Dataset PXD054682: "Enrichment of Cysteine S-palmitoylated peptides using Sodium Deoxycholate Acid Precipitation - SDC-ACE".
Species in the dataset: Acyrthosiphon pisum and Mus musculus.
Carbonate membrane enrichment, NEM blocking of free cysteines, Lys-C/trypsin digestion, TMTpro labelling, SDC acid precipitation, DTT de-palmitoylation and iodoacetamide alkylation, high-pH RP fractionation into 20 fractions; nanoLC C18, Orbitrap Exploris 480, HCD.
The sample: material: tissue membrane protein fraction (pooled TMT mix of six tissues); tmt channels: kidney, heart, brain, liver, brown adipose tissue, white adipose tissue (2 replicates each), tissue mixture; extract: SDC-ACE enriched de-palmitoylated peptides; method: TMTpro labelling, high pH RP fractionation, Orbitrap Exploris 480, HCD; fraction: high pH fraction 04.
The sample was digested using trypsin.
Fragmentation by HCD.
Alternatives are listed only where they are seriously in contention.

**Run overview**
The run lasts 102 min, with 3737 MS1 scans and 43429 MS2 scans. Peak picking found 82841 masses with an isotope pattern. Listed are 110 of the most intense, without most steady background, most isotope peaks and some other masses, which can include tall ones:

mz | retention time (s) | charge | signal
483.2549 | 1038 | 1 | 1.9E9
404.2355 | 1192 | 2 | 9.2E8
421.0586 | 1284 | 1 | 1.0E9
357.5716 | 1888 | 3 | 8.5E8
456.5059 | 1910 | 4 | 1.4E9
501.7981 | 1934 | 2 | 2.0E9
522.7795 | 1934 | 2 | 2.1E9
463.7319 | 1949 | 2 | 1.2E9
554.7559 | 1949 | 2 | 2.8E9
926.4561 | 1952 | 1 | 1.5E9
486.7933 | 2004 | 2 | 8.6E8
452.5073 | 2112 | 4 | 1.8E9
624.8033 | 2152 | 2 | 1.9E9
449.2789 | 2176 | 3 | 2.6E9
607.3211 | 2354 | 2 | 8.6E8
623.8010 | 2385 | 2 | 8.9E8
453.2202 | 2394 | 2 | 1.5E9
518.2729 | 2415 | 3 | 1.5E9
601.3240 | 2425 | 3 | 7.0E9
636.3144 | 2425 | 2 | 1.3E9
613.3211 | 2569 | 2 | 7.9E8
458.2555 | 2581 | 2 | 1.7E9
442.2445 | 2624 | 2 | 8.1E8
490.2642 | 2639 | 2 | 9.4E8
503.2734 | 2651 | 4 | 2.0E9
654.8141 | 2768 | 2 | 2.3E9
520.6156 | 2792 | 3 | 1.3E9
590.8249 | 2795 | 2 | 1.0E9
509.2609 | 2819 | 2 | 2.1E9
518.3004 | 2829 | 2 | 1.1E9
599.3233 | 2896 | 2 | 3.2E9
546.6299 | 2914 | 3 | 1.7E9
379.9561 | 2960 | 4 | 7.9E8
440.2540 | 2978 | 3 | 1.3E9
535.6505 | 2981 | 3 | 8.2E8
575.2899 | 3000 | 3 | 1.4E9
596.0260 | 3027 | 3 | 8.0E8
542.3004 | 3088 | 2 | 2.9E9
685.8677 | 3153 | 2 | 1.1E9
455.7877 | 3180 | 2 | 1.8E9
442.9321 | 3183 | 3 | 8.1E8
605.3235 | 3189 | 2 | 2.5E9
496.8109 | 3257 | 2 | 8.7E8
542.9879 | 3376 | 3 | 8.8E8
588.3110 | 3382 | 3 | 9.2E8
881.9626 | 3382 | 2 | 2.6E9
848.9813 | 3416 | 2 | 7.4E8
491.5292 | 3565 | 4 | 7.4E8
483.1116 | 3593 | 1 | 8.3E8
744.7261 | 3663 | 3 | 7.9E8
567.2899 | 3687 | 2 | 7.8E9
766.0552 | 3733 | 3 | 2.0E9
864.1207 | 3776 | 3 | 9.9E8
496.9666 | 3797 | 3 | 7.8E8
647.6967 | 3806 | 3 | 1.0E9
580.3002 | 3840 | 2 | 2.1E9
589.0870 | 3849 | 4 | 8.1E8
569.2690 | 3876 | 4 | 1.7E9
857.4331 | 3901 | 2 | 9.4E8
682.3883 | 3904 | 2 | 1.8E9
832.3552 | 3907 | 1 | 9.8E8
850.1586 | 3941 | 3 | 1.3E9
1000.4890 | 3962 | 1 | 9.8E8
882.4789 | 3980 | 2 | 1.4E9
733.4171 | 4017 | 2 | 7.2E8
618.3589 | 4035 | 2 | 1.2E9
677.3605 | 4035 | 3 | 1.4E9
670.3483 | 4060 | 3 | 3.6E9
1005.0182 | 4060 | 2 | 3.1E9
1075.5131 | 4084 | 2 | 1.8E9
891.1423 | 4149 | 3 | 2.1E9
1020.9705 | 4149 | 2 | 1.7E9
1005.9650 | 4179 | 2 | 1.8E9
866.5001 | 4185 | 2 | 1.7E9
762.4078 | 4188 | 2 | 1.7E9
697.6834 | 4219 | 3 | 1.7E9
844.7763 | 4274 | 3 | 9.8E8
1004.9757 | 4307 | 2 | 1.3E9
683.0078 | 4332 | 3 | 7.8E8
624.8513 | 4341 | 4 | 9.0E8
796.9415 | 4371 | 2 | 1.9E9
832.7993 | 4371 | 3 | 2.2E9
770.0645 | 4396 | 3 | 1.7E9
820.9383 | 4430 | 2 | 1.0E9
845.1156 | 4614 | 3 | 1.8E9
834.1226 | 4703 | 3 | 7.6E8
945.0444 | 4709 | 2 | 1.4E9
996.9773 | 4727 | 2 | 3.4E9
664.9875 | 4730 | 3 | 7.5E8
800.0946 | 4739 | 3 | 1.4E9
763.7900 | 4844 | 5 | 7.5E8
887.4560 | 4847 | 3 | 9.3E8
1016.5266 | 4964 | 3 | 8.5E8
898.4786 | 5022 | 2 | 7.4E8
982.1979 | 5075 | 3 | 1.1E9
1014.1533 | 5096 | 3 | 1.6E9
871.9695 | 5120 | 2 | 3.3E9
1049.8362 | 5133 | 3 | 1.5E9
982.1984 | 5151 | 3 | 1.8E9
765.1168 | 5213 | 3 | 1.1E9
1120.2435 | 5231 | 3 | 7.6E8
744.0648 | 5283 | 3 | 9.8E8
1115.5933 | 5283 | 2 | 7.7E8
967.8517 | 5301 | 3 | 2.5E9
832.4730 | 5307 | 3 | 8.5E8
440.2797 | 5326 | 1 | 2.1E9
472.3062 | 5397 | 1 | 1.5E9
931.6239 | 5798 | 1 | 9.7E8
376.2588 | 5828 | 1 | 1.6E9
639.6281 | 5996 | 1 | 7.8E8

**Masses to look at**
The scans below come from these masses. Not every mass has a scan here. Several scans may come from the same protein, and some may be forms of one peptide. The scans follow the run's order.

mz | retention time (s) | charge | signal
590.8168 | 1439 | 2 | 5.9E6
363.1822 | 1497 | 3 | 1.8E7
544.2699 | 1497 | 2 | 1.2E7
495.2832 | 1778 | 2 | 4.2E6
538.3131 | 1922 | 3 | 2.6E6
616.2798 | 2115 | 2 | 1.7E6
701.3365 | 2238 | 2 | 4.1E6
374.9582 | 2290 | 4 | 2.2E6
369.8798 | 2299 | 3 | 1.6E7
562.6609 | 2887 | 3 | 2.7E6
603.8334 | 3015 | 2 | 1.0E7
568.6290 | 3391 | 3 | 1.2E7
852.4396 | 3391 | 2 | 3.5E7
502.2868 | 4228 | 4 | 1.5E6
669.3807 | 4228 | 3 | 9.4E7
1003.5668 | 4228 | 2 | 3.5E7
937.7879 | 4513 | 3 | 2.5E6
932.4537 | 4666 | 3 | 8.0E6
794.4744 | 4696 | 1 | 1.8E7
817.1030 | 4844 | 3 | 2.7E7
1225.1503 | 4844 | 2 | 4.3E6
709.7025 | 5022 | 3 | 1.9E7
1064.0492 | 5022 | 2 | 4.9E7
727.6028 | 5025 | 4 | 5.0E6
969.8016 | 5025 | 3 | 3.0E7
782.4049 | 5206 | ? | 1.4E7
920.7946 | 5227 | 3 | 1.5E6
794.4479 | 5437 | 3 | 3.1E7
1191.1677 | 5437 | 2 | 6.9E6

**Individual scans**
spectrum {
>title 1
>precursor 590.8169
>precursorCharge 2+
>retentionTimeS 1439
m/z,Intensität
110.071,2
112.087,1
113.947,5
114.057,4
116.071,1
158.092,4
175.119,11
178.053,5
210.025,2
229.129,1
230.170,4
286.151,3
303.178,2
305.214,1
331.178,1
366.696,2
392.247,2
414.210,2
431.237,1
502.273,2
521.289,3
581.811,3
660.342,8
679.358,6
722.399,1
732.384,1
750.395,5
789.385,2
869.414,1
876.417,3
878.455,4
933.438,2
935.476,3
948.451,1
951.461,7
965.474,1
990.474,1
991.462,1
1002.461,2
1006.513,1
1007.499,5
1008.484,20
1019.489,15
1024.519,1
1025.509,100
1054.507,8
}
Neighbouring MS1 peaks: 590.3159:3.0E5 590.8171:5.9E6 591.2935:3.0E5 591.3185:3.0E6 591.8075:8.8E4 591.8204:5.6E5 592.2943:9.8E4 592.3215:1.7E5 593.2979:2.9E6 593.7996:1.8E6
Call: (tmtpro)-SEASAQGAR, probability 99%
From: Major facilitator superfamily domain containing 4B5 (Mfsd4b5, E9PYY6)
Peak assignments: 112.09 Imm-R-NH3 | 158.09 y1-NH3+ | 175.12 y1+ | 229.13 y2-NH3+ | 286.15 y3-NH3+ | 303.18 y3+ | 305.21 cleaved tag | 392.25 b1+ | 414.21 y4-NH3+ | 431.24 y4+ | 502.27 y5+ | 521.29 b2+ | 581.81 p-H2O++ | 660.34 y7+ | 679.36 b4+ | 722.40 a5+ | 732.38 b5-H2O+ | 750.40 b5+ | 789.39 y8+ | 878.46 b6+ | 935.48 b7+ | 1006.51 b8+

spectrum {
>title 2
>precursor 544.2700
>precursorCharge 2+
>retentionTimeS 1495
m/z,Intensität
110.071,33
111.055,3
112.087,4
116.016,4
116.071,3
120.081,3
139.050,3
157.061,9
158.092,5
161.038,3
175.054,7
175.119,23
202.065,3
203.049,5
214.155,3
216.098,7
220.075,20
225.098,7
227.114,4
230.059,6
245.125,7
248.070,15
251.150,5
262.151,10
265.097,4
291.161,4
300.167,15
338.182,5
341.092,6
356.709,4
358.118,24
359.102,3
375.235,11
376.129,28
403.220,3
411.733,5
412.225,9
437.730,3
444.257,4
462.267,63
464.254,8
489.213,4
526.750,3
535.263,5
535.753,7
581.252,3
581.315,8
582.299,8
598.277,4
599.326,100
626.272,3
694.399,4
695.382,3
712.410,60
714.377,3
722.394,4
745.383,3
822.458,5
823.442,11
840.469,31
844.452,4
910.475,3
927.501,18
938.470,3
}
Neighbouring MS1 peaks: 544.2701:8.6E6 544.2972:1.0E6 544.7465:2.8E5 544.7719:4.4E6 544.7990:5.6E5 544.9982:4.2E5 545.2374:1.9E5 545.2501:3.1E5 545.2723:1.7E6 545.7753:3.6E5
Call: C(cam)SQLHSLSR, probability 99%
From: T-cell activation inhibitor, mitochondrial (TCAIM, Q66JZ4)
Peak assignments: 110.07 Imm-H | 112.09 Imm-R-NH3 | 158.09 y1-NH3+ | 175.12 y1+ | 216.10 internal SQ | 220.08 a2+ | 225.10 internal HS | 230.06 b2-H2O+ | 245.13 y2-NH3+ | 248.07 b2+ | 251.15 internal LH | 262.15 y2+ | 291.16 y5-H2O++ | 300.17 y5++ | 338.18 internal LHS | 356.71 y6++ | 358.12 b3-H2O+ | 359.10 b3-NH3+ | 375.24 y3+ | 376.13 b3+ | 411.73 y7-H2O++ | 412.23 y7-NH3++ | 444.26 y4-H2O+ | 462.27 y4+ | 464.25 y8++ | 489.21 b4+ | 535.26 p-H2O++ | 535.75 p-NH3++ | 581.32 y5-H2O+ | 582.30 y5-NH3+ | 598.28 a5+ | 599.33 y5+ | 626.27 b5+ | 694.40 y6-H2O+ | 695.38 y6-NH3+ | 712.41 y6+ | 822.46 y7-H2O+ | 823.44 y7-NH3+ | 840.47 y7+ | 910.48 y8-NH3+ | 927.50 y8+

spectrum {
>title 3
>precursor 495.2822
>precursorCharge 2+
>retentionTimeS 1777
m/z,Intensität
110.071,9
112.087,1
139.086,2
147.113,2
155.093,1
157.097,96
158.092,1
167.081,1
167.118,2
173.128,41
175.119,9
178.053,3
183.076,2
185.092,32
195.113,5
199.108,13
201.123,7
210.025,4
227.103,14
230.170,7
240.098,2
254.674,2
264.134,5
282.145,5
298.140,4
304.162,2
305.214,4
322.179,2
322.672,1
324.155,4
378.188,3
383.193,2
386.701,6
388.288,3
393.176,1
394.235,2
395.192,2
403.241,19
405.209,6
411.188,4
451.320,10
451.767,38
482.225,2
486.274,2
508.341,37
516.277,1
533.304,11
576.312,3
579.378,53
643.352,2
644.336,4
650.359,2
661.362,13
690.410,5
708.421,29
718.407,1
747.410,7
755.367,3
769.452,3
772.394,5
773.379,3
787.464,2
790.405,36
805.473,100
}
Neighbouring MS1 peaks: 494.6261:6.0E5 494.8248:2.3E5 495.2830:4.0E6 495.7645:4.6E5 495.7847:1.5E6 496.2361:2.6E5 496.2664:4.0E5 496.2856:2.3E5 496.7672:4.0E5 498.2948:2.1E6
Call: SPPEAGK(tmtpro), probability 99%
From: Protein GPR107 (Gpr107, Q8BUV8)
Peak assignments: 157.10 a2+ | 167.08 b2-H2O+ | 167.12 internal PP-CO | 185.09 b2+ | 195.11 internal PP | 199.11 internal PE-CO | 227.10 internal PE | 264.13 b3-H2O+ | 282.15 b3+ | 298.14 internal PEA | 305.21 cleaved tag | 324.16 internal PPE | 383.19 a4+ | 393.18 b4-H2O+ | 394.24 y5-H2O++ | 395.19 internal PPEA | 403.24 y5++ | 411.19 b4+ | 451.32 y1+ | 451.77 y6++ | 482.23 b5+ | 486.27 p-H2O++ | 508.34 y2+ | 579.38 y3+ | 690.41 y4-H2O+ | 708.42 y4+ | 787.46 y5-H2O+ | 805.47 y5+

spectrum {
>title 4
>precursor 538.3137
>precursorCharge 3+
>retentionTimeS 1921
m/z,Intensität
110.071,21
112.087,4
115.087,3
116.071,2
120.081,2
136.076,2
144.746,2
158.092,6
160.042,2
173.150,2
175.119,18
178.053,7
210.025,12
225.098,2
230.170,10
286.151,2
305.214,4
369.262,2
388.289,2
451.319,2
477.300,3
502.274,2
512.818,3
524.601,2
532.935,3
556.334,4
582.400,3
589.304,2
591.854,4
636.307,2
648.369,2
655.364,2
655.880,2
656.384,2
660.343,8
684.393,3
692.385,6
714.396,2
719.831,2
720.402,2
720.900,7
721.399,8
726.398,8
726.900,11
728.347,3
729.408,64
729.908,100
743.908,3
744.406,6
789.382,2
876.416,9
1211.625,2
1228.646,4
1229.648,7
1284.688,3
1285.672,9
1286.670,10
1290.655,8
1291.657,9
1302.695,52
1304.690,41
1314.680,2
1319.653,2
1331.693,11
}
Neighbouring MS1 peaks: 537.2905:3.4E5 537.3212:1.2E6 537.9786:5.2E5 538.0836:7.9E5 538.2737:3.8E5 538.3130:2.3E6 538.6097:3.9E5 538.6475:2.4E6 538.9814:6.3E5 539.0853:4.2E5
Against scan 1, this peptide measures about 432.30 Da heavier. Recurring here: that scan's y1+, y5+, y7+ and y8+.
Call: (tmtpro)-K(tmtpro)SEASAQGAR, probability 90%
From: Major facilitator superfamily domain containing 4B5 (Mfsd4b5, E9PYY6)
Peak assignments: 112.09 Imm-R-NH3 | 158.09 y1-NH3+ | 175.12 y1+ | 286.15 y3-NH3+ | 305.21 cleaved tag | 369.26 b1++ | 477.30 b3++ | 502.27 y5+ | 512.82 b4++ | 556.33 b5++ | 589.30 y6+ | 591.85 b6++ | 655.88 b7++ | 656.38 b7++ 13C | 660.34 y7+ | 684.39 b8++ | 789.38 y8+ | 876.42 y9+

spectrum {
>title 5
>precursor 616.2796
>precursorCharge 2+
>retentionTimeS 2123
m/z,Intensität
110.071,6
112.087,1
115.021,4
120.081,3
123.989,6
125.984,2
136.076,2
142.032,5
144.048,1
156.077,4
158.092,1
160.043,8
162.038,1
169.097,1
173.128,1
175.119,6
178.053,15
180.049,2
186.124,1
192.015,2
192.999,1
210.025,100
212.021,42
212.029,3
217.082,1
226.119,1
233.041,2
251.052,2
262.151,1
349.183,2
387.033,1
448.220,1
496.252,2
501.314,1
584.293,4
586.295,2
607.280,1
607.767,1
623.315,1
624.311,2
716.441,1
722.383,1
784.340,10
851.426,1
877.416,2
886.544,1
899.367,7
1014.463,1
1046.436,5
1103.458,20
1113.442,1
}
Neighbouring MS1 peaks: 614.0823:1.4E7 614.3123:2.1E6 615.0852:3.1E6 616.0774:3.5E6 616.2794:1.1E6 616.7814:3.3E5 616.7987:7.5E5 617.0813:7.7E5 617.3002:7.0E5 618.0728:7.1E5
Call: no reliable match

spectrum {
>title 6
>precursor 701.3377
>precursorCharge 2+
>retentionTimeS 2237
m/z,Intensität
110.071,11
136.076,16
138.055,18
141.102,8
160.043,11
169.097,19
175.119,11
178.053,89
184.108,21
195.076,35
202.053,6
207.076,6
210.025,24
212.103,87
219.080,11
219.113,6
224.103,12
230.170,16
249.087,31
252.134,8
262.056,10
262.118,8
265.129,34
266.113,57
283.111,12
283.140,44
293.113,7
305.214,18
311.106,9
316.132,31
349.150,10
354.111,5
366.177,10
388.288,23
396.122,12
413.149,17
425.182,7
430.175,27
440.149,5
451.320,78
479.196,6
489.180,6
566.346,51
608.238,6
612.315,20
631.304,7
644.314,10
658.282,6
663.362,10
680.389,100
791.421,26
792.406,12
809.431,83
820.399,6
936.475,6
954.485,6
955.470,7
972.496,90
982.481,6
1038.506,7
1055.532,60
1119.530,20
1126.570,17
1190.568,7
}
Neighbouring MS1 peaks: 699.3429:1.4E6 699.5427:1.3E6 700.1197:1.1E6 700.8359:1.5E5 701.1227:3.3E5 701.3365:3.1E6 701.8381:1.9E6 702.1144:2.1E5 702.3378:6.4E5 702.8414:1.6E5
Call: NPAM(ox)YENDK(tmtpro), probability 99%
From: Cytochrome b-c1 complex subunit 8 (Uqcrq, Q9CQ69)
Peak assignments: 136.08 Imm-Y | 141.10 internal PA-CO | 169.10 internal PA | 184.11 a2+ | 195.08 b2-NH3+ | 212.10 b2+ | 219.08 internal AM(ox) | 265.13 b3-H2O+ | 266.11 b3-NH3+ | 283.11 internal M(ox)Y-CO | 283.14 b3+ | 293.11 internal YE | 305.21 cleaved tag | 311.11 internal M(ox)Y | 316.13 internal PAM(ox) | 366.18 b4-CH4SO+ | 413.15 b4-NH3+ | 430.18 b4+ | 440.15 internal M(ox)YE | 451.32 y1+ | 479.20 internal PAM(ox)Y | 566.35 y2+ | 608.24 internal PAM(ox)YE | 612.32 y8-CH4SO++ | 644.31 y8++ | 658.28 b6-CH4SO+ | 663.36 y3-NH3+ | 680.39 y3+ | 791.42 y4-H2O+ | 792.41 y4-NH3+ | 809.43 y4+ | 954.49 y5-H2O+ | 955.47 y5-NH3+ | 972.50 y5+ | 1055.53 y6-CH4SO+ | 1119.53 y6+ | 1126.57 y7-CH4SO+ | 1190.57 y7+

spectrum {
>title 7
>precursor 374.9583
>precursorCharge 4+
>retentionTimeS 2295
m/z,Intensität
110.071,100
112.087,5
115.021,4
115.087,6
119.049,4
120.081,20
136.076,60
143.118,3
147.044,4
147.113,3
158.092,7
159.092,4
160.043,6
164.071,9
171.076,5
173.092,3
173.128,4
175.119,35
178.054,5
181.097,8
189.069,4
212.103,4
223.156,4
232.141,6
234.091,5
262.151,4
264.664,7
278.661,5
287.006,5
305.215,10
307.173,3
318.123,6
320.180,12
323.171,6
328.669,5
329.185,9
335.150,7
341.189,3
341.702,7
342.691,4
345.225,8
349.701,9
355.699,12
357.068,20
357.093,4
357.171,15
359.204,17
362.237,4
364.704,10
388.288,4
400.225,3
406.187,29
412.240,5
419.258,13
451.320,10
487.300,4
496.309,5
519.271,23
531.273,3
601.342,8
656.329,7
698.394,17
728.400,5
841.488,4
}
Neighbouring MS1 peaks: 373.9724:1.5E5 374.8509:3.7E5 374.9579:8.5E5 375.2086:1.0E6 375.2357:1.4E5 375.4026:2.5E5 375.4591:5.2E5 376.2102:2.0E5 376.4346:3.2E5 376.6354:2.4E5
Call: (tmtpro)-GGHTALHLAC(cam)R, probability 99%
From: NF-kappa-B inhibitor beta (Nfkbib, Q60778)
Peak assignments: 110.07 Imm-H | 112.09 Imm-R-NH3 | 158.09 y1-NH3+ | 173.09 internal TA | 175.12 y1+ | 278.66 b3++ | 305.22 cleaved tag | 318.12 y2-NH3+ | 320.18 b4-H2O++ | 328.67 y5++ | 329.19 b4++ | 335.15 y2+ | 355.70 b5-H2O++ | 362.24 b1+ | 364.70 b5++ | 406.19 y3+ | 412.24 b6-H2O++ | 419.26 b2+ | 519.27 y4+ | 531.27 y9-NH3++ | 656.33 y5+ | 728.40 b5+ | 841.49 b6+

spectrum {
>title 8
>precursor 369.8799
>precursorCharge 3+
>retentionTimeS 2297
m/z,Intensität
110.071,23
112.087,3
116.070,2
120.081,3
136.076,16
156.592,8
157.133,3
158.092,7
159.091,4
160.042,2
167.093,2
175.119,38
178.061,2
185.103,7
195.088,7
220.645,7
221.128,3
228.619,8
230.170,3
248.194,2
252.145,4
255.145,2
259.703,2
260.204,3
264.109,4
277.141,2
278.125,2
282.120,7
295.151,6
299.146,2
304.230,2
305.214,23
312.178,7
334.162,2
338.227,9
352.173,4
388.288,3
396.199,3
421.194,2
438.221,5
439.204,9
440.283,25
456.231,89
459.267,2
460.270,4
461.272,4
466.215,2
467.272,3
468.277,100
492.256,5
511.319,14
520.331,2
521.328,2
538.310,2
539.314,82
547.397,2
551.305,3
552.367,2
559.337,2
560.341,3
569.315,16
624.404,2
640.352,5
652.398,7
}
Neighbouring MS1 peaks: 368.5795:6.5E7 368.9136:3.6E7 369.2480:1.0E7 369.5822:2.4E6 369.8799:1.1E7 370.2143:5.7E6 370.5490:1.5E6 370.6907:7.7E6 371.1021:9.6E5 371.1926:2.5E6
Call: (tmtpro)-YALSGHR, probability 99%
From: Platelet-activating factor acetylhydrolase IB subunit beta (Pafah1b1, P63005)
Peak assignments: 110.07 Imm-H | 112.09 Imm-R-NH3 | 136.08 Imm-Y | 156.59 y2++ | 158.09 y1-NH3+ | 167.09 internal GH-CO | 175.12 y1+ | 185.10 y3++ | 195.09 internal GH | 228.62 y4++ | 264.11 internal SGH-H2O | 282.12 internal SGH | 295.15 y2-NH3+ | 305.21 cleaved tag | 312.18 y2+ | 352.17 y3-NH3+ | 438.22 y4-H2O+ | 439.20 y4-NH3+ | 440.28 a1+ | 456.23 y4+ | 468.28 b1+ | 511.32 a2+ | 539.31 b2+ | 551.31 y5-H2O+ | 569.32 y5+ | 624.40 a3+ | 640.35 y6+ | 652.40 b3+

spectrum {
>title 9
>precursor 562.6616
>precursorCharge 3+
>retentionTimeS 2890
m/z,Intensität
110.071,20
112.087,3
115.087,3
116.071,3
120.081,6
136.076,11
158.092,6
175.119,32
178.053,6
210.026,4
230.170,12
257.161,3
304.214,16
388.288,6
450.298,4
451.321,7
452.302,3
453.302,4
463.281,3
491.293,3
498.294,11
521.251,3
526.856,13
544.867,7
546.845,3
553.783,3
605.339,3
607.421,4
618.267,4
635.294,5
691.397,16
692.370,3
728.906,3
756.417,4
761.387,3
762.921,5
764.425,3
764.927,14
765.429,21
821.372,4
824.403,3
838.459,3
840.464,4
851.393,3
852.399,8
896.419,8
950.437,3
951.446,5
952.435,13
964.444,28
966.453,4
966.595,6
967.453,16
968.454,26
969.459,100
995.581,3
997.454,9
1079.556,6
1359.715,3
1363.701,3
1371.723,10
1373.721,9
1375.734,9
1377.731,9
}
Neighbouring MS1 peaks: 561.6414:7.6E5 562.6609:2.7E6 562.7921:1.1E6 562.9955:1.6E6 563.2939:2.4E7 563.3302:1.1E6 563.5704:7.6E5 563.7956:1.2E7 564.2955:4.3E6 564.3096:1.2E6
Call: (tmtpro)-GTIDVSSDK(tmtpro)R, probability 90%
From: Leucine-rich repeat-containing protein 41 (Lrrc41, Q8K1C9)
Peak assignments: 112.09 Imm-R-NH3 | 158.09 y1-NH3+ | 175.12 y1+ | 304.21 y2++ | 463.28 b2+ | 498.29 y6++ | 607.42 y2+ | 691.40 b4+ | 995.58 y6+ | 1079.56 b8+

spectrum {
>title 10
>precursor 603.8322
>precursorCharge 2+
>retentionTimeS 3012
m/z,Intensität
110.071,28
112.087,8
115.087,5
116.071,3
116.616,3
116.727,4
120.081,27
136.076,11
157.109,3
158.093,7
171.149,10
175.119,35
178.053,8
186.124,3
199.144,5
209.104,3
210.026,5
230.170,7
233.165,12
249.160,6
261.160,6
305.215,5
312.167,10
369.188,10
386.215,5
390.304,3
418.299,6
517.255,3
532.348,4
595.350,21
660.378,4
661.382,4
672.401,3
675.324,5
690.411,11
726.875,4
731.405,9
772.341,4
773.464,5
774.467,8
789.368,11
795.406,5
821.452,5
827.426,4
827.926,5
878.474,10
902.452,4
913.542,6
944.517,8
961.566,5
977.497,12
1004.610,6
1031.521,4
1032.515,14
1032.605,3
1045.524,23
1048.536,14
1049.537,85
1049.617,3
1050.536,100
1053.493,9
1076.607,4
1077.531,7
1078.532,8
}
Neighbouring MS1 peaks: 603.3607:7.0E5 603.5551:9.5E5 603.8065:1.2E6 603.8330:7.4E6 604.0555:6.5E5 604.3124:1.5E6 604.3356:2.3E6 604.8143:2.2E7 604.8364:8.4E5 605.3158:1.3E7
Call: (tmtpro)-LNASMGPGR, probability 99%
From: Galectin-8 (Lgals8, Q9JL15)
Peak assignments: 112.09 Imm-R-NH3 | 157.11 y1-H2O+ | 158.09 y1-NH3+ | 175.12 y1+ | 305.22 cleaved tag | 312.17 y3-NH3+ | 369.19 y4-NH3+ | 386.22 y4+ | 390.30 a1+ | 418.30 b1+ | 517.26 y5+ | 672.40 b4-H2O+ | 675.32 y7+ | 690.41 b4+ | 772.34 y8-NH3+ | 789.37 y8+ | 821.45 b5+ | 878.47 b6+

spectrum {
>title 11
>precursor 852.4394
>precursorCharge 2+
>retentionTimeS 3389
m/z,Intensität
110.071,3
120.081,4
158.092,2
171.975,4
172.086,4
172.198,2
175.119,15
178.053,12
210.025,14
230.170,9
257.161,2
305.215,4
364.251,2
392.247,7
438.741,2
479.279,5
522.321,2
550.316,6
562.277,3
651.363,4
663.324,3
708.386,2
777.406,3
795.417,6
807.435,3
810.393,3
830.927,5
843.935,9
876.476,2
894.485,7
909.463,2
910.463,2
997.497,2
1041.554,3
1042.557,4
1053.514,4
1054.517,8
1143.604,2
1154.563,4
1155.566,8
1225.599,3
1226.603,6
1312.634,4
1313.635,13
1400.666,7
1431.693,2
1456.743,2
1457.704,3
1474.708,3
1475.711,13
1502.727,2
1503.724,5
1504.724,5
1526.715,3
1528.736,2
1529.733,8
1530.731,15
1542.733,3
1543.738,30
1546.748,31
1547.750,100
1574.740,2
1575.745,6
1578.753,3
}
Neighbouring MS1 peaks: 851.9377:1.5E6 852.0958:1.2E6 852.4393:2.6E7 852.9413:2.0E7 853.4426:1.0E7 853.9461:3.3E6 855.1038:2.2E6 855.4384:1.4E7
Call: (tmtpro)-SSATGSVFTGC(cam)AVR, probability 99%
From: Trans-L-3-hydroxyproline dehydratase (L3hypdh, Q9CXA2)
Peak assignments: 120.08 Imm-F | 158.09 y1-NH3+ | 175.12 y1+ | 257.16 y2-NH3+ | 305.22 cleaved tag | 364.25 a1+ | 392.25 b1+ | 479.28 b2+ | 522.32 a3+ | 550.32 b3+ | 562.28 y5+ | 651.36 b4+ | 663.32 y6+ | 708.39 b5+ | 777.41 b6-H2O+ | 795.42 b6+ | 810.39 y7+ | 876.48 b7-H2O+ | 894.49 b7+ | 909.46 y8+ | 1041.55 b8+ | 1042.56 b8+ 13C | 1053.51 y10+ | 1154.56 y11+ | 1225.60 y12+ | 1312.63 y13+

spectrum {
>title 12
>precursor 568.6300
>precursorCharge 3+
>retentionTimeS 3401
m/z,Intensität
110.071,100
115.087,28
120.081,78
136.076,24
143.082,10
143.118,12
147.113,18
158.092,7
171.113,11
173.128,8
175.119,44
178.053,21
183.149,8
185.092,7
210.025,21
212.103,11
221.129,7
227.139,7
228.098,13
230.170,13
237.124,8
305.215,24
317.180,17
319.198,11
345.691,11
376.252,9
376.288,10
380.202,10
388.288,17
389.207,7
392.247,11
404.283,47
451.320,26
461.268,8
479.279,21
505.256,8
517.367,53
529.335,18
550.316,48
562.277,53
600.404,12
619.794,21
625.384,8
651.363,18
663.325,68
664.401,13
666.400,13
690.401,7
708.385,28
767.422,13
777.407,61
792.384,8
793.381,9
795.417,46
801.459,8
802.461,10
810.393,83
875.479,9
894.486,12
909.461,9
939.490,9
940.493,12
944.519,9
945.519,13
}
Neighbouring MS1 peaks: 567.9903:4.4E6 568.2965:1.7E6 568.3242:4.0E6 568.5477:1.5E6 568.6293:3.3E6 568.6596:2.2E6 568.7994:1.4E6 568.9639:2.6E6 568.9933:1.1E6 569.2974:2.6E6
The same neutral mass as scan 11, at another charge and at about the same time. Recurring here: that scan's b5+, b6+, b7+, y1+, y5+, y6+, y7+ and y8+.
Call: (tmtpro)-SSATGSVFTGC(cam)AVR, probability 99%
From: Trans-L-3-hydroxyproline dehydratase (L3hypdh, Q9CXA2)
Peak assignments: 120.08 Imm-F | 143.12 internal AV-CO | 158.09 y1-NH3+ | 171.11 internal AV | 175.12 y1+ | 305.22 cleaved tag | 392.25 b1+ | 461.27 b2-H2O+ | 479.28 b2+ | 505.26 y4+ | 550.32 b3+ | 562.28 y5+ | 651.36 b4+ | 663.33 y6+ | 708.39 b5+ | 767.42 a6+ | 777.41 b6-H2O+ | 792.38 y7-H2O+ | 795.42 b6+ | 810.39 y7+ | 894.49 b7+ | 909.46 y8+

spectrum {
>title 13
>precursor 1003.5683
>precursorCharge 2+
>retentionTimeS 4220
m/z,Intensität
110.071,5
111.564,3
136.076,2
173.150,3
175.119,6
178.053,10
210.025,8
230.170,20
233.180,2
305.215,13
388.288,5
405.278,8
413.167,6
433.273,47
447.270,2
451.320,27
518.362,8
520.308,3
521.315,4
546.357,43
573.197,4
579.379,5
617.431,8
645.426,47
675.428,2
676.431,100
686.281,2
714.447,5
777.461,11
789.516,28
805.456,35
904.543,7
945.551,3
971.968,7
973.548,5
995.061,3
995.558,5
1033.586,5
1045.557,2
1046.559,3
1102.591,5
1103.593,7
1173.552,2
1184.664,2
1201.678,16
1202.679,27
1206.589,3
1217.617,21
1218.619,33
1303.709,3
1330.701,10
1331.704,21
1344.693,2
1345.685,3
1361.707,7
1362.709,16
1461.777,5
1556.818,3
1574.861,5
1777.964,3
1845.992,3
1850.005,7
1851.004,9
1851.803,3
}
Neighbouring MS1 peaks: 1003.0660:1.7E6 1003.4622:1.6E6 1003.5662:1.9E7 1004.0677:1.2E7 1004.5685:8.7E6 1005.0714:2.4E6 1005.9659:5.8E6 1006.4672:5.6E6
Call: (tmtpro)-QLVC(cam)PAEDLPQK(tmtpro), probability 99%
From: Sodium- and chloride-dependent GABA transporter 2 (Slc6a13, P31649)
Peak assignments: 305.22 cleaved tag | 405.28 a1+ | 413.17 internal PAED | 433.27 b1+ | 451.32 y1+ | 518.36 a2+ | 546.36 b2+ | 579.38 y2+ | 617.43 a3+ | 645.43 b3+ | 676.43 y3+ | 777.46 a4+ | 789.52 y4+ | 805.46 b4+ | 904.54 y5+ | 945.55 a6+ | 973.55 b6+ | 995.06 p-NH3++ | 995.56 p-NH3++ 13C | 1033.59 y6+ | 1102.59 b7+ | 1201.68 y8+ | 1217.62 b8+ | 1330.70 b9+ | 1361.71 y9+

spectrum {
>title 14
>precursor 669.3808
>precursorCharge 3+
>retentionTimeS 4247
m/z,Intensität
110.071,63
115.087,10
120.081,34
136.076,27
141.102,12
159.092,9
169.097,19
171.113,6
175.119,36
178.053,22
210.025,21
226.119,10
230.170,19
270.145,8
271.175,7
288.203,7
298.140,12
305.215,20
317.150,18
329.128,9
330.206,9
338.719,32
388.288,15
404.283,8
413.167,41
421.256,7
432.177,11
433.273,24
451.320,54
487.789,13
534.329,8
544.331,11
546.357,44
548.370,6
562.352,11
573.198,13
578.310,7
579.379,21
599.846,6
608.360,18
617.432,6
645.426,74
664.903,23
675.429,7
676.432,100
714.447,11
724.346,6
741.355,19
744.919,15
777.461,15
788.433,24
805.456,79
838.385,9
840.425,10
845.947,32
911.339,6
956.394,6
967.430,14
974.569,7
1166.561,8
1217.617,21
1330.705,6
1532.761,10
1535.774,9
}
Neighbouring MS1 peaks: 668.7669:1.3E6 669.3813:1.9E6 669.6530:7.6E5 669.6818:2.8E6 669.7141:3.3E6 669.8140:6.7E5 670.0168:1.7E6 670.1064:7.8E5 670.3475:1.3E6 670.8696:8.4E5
Same neutral mass as scan 13, at another charge and at about the same time. The peaks in common include scan 13's b2+, b3+, b4+, b8+, b9+, y1+, y2+ and y3+.
Call: (tmtpro)-QLVC(cam)PAEDLPQK(tmtpro), probability 99%
From: Sodium- and chloride-dependent GABA transporter 2 (Slc6a13, P31649)
Peak assignments: 141.10 internal PA-CO | 169.10 internal PA | 226.12 internal PQ | 298.14 internal PAE | 305.22 cleaved tag | 329.13 internal C(cam)PA | 330.21 y3-NH3++ | 338.72 y3++ | 413.17 internal PAED | 433.27 b1+ | 451.32 y1+ | 546.36 b2+ | 562.35 y2-NH3+ | 579.38 y2+ | 617.43 a3+ | 645.43 b3+ | 676.43 y3+ | 777.46 a4+ | 788.43 b4-NH3+ | 805.46 b4+ | 1217.62 b8+ | 1330.71 b9+

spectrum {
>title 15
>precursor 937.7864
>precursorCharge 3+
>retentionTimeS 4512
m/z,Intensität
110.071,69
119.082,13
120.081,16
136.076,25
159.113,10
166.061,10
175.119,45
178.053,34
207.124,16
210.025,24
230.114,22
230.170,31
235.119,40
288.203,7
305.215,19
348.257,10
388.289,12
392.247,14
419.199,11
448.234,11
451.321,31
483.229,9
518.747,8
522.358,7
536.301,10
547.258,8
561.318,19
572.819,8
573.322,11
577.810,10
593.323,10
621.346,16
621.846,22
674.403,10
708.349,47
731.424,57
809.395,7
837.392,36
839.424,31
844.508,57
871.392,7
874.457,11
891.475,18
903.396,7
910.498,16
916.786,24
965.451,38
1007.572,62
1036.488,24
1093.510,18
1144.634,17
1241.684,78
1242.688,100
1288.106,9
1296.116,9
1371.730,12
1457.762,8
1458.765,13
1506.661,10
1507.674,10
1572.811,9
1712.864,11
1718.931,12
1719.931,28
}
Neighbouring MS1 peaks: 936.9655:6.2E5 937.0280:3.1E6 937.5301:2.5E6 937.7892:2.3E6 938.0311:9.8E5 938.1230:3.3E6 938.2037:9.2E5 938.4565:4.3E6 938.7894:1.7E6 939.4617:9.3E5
Call: (tmtpro)-SGSGDEQAGM(ox)NSEPHYLGILC(cam)IR, probability 99%
From: LHFPL tetraspan subfamily member 2 protein (Lhfpl2, Q8BGA2)
Peak assignments: 110.07 Imm-H | 136.08 Imm-Y | 175.12 y1+ | 207.12 internal PH-CO | 235.12 internal PH | 288.20 y2+ | 305.22 cleaved tag | 392.25 b1+ | 448.23 y3+ | 536.30 b3+ | 561.32 y4+ | 572.82 y9++ | 573.32 y9++ 13C | 593.32 b4+ | 621.35 y10++ | 621.85 y10++ 13C | 674.40 y5+ | 708.35 b5+ | 731.42 y6+ | 809.40 a6+ | 837.39 b6+ | 844.51 y7+ | 965.45 b7+ | 1007.57 y8+ | 1036.49 b8+ | 1093.51 b9+ | 1144.63 y9+ | 1241.68 y10+ | 1242.69 y10+ 13C | 1457.76 y12+ | 1458.77 y12+ 13C | 1506.66 b13-CH4SO+ | 1507.67 b13-CH4SO+ 13C

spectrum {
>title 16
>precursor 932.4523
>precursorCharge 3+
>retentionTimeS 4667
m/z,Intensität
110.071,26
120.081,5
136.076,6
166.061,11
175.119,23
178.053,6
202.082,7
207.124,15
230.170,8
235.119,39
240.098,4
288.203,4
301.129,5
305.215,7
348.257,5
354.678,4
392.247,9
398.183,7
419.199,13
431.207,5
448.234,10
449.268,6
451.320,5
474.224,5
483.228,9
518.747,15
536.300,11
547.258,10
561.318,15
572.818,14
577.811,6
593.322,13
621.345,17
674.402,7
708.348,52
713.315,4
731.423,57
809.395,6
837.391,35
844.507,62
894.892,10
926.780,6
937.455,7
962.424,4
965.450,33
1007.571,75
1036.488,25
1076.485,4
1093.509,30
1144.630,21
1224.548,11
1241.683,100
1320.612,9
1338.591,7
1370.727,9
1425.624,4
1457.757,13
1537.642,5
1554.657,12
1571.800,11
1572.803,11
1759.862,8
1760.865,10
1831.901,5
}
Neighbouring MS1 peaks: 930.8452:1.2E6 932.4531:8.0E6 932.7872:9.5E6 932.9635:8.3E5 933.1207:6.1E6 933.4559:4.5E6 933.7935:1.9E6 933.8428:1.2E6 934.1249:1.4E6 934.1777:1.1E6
Against scan 15, the neutral mass is about 16.00 Da lighter. Shared peaks include that scan's y6+, y7+, y8+, y9+, y9++, y10+, y10++ and y12+.
Call: (tmtpro)-SGSGDEQAGMNSEPHYLGILC(cam)IR, probability 99%
From: LHFPL tetraspan subfamily member 2 protein (Lhfpl2, Q8BGA2)
Peak assignments: 110.07 Imm-H | 136.08 Imm-Y | 175.12 y1+ | 202.08 internal NS | 207.12 internal PH-CO | 235.12 internal PH | 288.20 y2+ | 301.13 internal HY | 305.22 cleaved tag | 392.25 b1+ | 398.18 internal PHY | 431.21 y3-NH3+ | 448.23 y3+ | 449.27 b2+ | 536.30 b3+ | 561.32 y4+ | 572.82 y9++ | 593.32 b4+ | 621.35 y10++ | 674.40 y5+ | 708.35 b5+ | 731.42 y6+ | 809.40 a6+ | 837.39 b6+ | 844.51 y7+ | 894.89 b15++ | 926.78 p-NH3+++ | 937.46 a7+ | 965.45 b7+ | 1007.57 y8+ | 1036.49 b8+ | 1076.49 b9-NH3+ | 1093.51 b9+ | 1144.63 y9+ | 1224.55 b10+ | 1241.68 y10+ | 1338.59 b11+ | 1370.73 y11+ | 1425.62 b12+ | 1457.76 y12+ | 1537.64 b13-NH3+ | 1554.66 b13+ | 1571.80 y13+ | 1572.80 y13+ 13C | 1759.86 y15+ | 1760.87 y15+ 13C

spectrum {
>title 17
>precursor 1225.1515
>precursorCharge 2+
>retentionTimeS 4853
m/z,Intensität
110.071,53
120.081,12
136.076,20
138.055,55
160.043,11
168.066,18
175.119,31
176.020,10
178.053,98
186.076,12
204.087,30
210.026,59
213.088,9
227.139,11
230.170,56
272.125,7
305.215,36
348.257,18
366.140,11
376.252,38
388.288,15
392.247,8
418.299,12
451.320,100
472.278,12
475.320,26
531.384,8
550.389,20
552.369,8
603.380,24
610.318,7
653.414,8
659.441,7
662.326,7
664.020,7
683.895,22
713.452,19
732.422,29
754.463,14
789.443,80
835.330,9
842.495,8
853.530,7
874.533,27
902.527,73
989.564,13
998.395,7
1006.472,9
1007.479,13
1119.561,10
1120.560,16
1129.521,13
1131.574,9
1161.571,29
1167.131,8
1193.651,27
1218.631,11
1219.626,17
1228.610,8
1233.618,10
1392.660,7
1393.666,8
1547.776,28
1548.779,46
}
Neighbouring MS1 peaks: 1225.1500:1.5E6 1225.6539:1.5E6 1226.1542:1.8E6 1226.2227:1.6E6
Call: (tmtpro)-AVQEGIPAFTC(cam)EEYVK(tmtpro), probability 99%
From: Exosome complex exonuclease RRP44 (Dis3, Q9CSH3)
Peak assignments: 120.08 Imm-F | 136.08 Imm-Y | 305.22 cleaved tag | 348.26 a1+ | 376.25 b1+ | 451.32 y1+ | 475.32 b2+ | 550.39 y2+ | 603.38 b3+ | 713.45 y3+ | 732.42 b4+ | 789.44 b5+ | 842.50 y4+ | 874.53 a6+ | 902.53 b6+ | 1131.57 y6+ | 1547.78 y10+ | 1548.78 y10+ 13C

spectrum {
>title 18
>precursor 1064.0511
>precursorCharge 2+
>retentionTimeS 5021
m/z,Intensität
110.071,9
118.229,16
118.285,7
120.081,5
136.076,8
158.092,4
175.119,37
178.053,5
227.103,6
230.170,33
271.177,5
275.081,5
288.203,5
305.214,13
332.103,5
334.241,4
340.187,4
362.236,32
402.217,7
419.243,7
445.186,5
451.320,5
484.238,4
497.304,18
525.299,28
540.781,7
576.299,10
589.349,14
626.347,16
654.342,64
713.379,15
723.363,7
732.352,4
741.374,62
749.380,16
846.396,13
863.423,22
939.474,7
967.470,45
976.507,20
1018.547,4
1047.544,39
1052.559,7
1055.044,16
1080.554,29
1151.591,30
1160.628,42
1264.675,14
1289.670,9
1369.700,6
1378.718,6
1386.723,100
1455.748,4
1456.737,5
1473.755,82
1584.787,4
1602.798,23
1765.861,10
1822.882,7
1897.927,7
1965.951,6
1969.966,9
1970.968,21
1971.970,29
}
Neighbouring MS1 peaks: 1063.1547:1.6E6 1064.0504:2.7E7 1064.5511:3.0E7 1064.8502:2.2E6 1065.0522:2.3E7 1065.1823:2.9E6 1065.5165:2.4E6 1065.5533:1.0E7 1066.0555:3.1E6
Call: (tmtpro)-GYESPEIALNC(cam)GIMLR, probability 99%
From: Calcium-binding protein 39 (Cab39, Q06138)
Peak assignments: 136.08 Imm-Y | 158.09 y1-NH3+ | 175.12 y1+ | 227.10 internal PE | 271.18 y2-NH3+ | 275.08 internal NC(cam) | 288.20 y2+ | 305.21 cleaved tag | 332.10 internal NC(cam)G | 334.24 a1+ | 340.19 internal PEI | 362.24 b1+ | 402.22 y3-NH3+ | 419.24 y3+ | 445.19 internal LNC(cam)G | 497.30 a2+ | 525.30 b2+ | 589.35 y5+ | 626.35 a3+ | 654.34 b3+ | 713.38 a4+ | 723.36 b4-H2O+ | 732.35 y6-NH3+ | 741.37 b4+ | 749.38 y6+ | 846.40 y7-NH3+ | 863.42 y7+ | 939.47 a6+ | 967.47 b6+ | 976.51 y8+ | 1047.54 y9+ | 1052.56 a7+ | 1055.04 p-H2O++ | 1080.55 b7+ | 1151.59 b8+ | 1160.63 y10+ | 1264.68 b9+ | 1289.67 y11+ | 1369.70 y12-NH3+ | 1378.72 b10+ | 1386.72 y12+ | 1455.75 y13-H2O+ | 1456.74 y13-NH3+ | 1473.76 y13+ | 1584.79 y14-H2O+ | 1602.80 y14+ | 1765.86 y15+ | 1822.88 b14-NH3+

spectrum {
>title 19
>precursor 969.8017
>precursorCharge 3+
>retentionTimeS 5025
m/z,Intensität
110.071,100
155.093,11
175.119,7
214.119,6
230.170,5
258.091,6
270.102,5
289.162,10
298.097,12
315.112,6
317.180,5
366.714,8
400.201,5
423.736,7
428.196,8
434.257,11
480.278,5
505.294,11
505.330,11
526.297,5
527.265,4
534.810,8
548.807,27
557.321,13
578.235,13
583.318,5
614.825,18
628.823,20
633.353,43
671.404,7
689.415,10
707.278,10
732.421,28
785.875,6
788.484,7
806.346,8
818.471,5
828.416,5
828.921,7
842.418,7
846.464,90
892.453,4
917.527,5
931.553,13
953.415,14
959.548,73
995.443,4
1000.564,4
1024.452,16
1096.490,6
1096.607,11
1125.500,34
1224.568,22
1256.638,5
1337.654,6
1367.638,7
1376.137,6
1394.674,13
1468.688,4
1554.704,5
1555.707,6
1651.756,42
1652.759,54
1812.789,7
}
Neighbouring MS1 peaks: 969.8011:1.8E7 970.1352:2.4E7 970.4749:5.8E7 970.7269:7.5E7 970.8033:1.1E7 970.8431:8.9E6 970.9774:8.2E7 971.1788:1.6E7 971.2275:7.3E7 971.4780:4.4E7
Call: (tmtpro)-EAQVNIHC(cam)PC(cam)GLVTAFVEC(cam)EGGR, probability 99%
From: Trans-L-3-hydroxyproline dehydratase (L3hypdh, Q9CXA2)
Peak assignments: 110.07 Imm-H | 175.12 y1+ | 214.12 internal VN | 258.09 internal C(cam)P | 270.10 internal HC(cam)-CO | 289.16 y3+ | 298.10 internal HC(cam) | 315.11 internal PC(cam)G | 428.20 internal PC(cam)GL | 434.26 b1+ | 505.29 b2+ | 527.27 internal PC(cam)GLV | 548.81 b7++ | 578.24 y5+ | 628.82 b8++ | 633.35 b3+ | 707.28 y6+ | 732.42 b4+ | 785.88 b11++ | 806.35 y7+ | 818.47 a5+ | 842.42 b12++ | 846.46 b5+ | 931.55 a6+ | 953.42 y8+ | 959.55 b6+ | 1024.45 y9+ | 1096.61 b7+ | 1125.50 y10+ | 1224.57 y11+ | 1256.64 b8+ | 1337.65 y12+ | 1394.67 y13+ | 1554.70 y14+ | 1555.71 y14+ 13C | 1651.76 y15+ | 1652.76 y15+ 13C

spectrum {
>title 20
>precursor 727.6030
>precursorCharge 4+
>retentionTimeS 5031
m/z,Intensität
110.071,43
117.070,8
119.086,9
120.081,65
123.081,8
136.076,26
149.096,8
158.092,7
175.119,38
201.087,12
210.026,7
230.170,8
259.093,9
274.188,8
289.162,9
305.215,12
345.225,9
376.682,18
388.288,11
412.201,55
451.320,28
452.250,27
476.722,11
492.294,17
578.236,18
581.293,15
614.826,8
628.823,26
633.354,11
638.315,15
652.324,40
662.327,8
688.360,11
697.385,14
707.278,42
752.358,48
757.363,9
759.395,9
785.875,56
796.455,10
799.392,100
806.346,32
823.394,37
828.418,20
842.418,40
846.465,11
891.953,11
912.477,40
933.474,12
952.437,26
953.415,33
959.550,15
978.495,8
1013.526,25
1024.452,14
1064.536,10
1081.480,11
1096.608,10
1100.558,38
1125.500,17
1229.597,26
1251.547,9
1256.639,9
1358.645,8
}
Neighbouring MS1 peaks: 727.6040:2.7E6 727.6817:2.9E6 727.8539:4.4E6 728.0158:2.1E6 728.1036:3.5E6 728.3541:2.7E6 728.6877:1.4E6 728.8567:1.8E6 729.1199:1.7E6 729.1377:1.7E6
Same neutral mass as scan 19, in a different charge state and at about the same time. Shared peaks include that scan's y1+, y3+, y5+, y6+, y7+, y8+, y9+ and y10+.
Call: (tmtpro)-EAQVNIHC(cam)PC(cam)GLVTAFVEC(cam)EGGR, probability 99%
From: Trans-L-3-hydroxyproline dehydratase (L3hypdh, Q9CXA2)
Peak assignments: 110.07 Imm-H | 120.08 Imm-F | 158.09 y1-NH3+ | 175.12 y1+ | 289.16 y3+ | 305.22 cleaved tag | 578.24 y5+ | 628.82 b8++ | 633.35 b3+ | 707.28 y6+ | 757.36 b10++ | 785.88 b11++ | 806.35 y7+ | 842.42 b12++ | 846.47 b5+ | 891.95 b13++ | 933.47 b14-H2O++ | 953.42 y8+ | 959.55 b6+ | 1024.45 y9+ | 1096.61 b7+ | 1125.50 y10+ | 1256.64 b8+
Probable co-eluting peptide: (tmtpro)-M(ox)EGNAEESTLFC(cam)FAVR (3+, m/z 727.68): 274.19 y2+ | 345.23 y3+ | 492.29 y4+ | 581.29 b2+ | 638.32 b3+ | 652.32 y5+ | 752.36 b4+ | 799.39 y6+ | 823.39 b5+ | 912.48 y7+ | 952.44 b6+ | 1013.53 y8+ | 1081.48 b7+ | 1100.56 y9+ | 1229.60 y10+ | 1358.65 y11+

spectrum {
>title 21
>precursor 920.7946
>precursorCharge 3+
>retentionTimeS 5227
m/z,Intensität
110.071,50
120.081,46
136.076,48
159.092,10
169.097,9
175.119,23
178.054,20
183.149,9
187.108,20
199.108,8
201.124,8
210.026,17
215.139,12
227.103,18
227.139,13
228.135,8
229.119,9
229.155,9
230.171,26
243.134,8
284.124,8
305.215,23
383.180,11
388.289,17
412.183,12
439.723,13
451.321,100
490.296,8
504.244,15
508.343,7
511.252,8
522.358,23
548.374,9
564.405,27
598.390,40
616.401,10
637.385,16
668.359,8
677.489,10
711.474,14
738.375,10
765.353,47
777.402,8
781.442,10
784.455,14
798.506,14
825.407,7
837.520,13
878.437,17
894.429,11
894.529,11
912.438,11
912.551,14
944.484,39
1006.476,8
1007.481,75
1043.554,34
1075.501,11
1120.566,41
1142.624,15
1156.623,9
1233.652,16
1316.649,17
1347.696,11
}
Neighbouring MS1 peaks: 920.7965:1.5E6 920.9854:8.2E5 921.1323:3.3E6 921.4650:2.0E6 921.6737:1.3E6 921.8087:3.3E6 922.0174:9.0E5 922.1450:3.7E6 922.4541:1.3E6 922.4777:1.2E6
Call: (tmtpro)-NDGFSSYLDEDVNYC(cam)ILK(tmtpro), probability 90%
From: Protein GPR107 (Gpr107, Q8BUV8)
Peak assignments: 120.08 Imm-F | 136.08 Imm-Y | 305.22 cleaved tag | 451.32 y1+ | 564.41 y2+ | 677.49 y3+ | 738.38 b4+ | 825.41 b5+ | 837.52 y4+ | 894.43 b6-H2O+ | 912.44 b6+ | 1075.50 b7+

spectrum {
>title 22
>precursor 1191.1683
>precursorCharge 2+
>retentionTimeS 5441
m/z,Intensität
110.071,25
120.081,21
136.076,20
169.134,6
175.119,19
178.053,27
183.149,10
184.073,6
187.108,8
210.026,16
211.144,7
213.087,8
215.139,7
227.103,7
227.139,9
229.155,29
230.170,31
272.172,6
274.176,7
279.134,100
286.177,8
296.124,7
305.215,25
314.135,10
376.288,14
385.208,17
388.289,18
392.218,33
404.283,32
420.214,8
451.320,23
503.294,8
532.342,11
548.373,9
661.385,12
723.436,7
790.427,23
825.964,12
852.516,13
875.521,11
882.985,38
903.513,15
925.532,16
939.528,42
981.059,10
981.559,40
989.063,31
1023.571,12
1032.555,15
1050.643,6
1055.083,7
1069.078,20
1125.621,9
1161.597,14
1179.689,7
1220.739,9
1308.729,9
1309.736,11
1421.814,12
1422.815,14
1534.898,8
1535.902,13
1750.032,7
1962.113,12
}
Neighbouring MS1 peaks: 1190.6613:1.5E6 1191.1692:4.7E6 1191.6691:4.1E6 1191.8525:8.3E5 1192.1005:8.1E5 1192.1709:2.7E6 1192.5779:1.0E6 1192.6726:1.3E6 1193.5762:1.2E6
Call: (tmtpro)-VQEEIEEGK(tmtpro)NLVC(cam)LL, probability 99%
From: LHFPL tetraspan subfamily member 2 protein (Lhfpl2, Q8BGA2)
Peak assignments: 305.22 cleaved tag | 376.29 a1+ | 404.28 b1+ | 532.34 b2+ | 661.39 b3+ | 790.43 b4+ | 825.96 b9++ | 875.52 a5+ | 882.99 b10++ | 903.51 b5+ | 939.53 b11++ | 989.06 b12++ | 1032.56 b6+ | 1069.08 b13++ | 1125.62 b14++ | 1161.60 b7+ | 1220.74 y8+

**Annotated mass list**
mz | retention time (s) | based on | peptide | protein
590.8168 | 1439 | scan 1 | (tmtpro)-SEASAQGAR | Mfsd4b5
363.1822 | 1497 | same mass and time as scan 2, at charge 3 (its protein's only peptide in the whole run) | C(cam)SQLHSLSR | TCAIM (rests on one peptide)
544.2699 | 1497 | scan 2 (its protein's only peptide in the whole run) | C(cam)SQLHSLSR | TCAIM (rests on one peptide)
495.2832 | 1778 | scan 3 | SPPEAGK(tmtpro) | Gpr107
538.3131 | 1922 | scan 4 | (tmtpro)-K(tmtpro)SEASAQGAR | Mfsd4b5
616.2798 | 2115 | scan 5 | unknown | -
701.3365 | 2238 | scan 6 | NPAM(ox)YENDK(tmtpro) | Uqcrq
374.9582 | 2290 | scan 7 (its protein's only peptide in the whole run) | (tmtpro)-GGHTALHLAC(cam)R | Nfkbib (rests on one peptide)
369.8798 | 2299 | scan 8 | (tmtpro)-YALSGHR | Pafah1b1
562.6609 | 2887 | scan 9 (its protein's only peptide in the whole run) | (tmtpro)-GTIDVSSDK(tmtpro)R | Lrrc41 (rests on one peptide)
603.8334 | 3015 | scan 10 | (tmtpro)-LNASMGPGR | Lgals8
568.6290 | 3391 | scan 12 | (tmtpro)-SSATGSVFTGC(cam)AVR | L3hypdh
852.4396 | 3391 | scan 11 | (tmtpro)-SSATGSVFTGC(cam)AVR | L3hypdh
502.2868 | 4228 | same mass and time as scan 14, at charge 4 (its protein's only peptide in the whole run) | (tmtpro)-QLVC(cam)PAEDLPQK(tmtpro) | Slc6a13 (rests on one peptide)
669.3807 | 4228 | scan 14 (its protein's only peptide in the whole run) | (tmtpro)-QLVC(cam)PAEDLPQK(tmtpro) | Slc6a13 (rests on one peptide)
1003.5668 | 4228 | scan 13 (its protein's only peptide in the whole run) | (tmtpro)-QLVC(cam)PAEDLPQK(tmtpro) | Slc6a13 (rests on one peptide)
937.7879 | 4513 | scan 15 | (tmtpro)-SGSGDEQAGM(ox)NSEPHYLGILC(cam)IR | Lhfpl2
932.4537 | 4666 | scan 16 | (tmtpro)-SGSGDEQAGMNSEPHYLGILC(cam)IR | Lhfpl2
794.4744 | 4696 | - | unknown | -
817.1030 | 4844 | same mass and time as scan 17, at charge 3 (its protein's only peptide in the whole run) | (tmtpro)-AVQEGIPAFTC(cam)EEYVK(tmtpro) | Dis3 (rests on one peptide)
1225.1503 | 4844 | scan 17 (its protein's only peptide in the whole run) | (tmtpro)-AVQEGIPAFTC(cam)EEYVK(tmtpro) | Dis3 (rests on one peptide)
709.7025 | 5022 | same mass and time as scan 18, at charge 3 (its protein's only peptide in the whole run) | (tmtpro)-GYESPEIALNC(cam)GIMLR | Cab39 (rests on one peptide)
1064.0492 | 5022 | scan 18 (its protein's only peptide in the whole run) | (tmtpro)-GYESPEIALNC(cam)GIMLR | Cab39 (rests on one peptide)
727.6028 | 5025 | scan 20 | (tmtpro)-EAQVNIHC(cam)PC(cam)GLVTAFVEC(cam)EGGR | L3hypdh
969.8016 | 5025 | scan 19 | (tmtpro)-EAQVNIHC(cam)PC(cam)GLVTAFVEC(cam)EGGR | L3hypdh
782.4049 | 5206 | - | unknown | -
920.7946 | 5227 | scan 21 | (tmtpro)-NDGFSSYLDEDVNYC(cam)ILK(tmtpro) | Gpr107
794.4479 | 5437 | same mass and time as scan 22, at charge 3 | (tmtpro)-VQEEIEEGK(tmtpro)NLVC(cam)LL | Lhfpl2
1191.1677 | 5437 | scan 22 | (tmtpro)-VQEEIEEGK(tmtpro)NLVC(cam)LL | Lhfpl2

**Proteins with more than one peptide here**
- Scans 1 and 4: 2 peptides of Major facilitator superfamily domain containing 4B5 (Mfsd4b5, E9PYY6). These scans cover residues 253-262 of its 479 residues.
- Scans 3 and 21: 2 peptides of Protein GPR107 (Gpr107, Q8BUV8). These scans cover residues 92-109 and 132-138 of its 551 residues.
- Scans 11, 12, 19 and 20: 2 peptides of Trans-L-3-hydroxyproline dehydratase (L3hypdh, Q9CXA2). These scans cover residues 130-152 and 300-313 of its 354 residues.
- Scans 15, 16 and 22: 2 peptides of LHFPL tetraspan subfamily member 2 protein (Lhfpl2, Q8BGA2). These scans cover residues 42-64 and 208-222 of its 222 residues.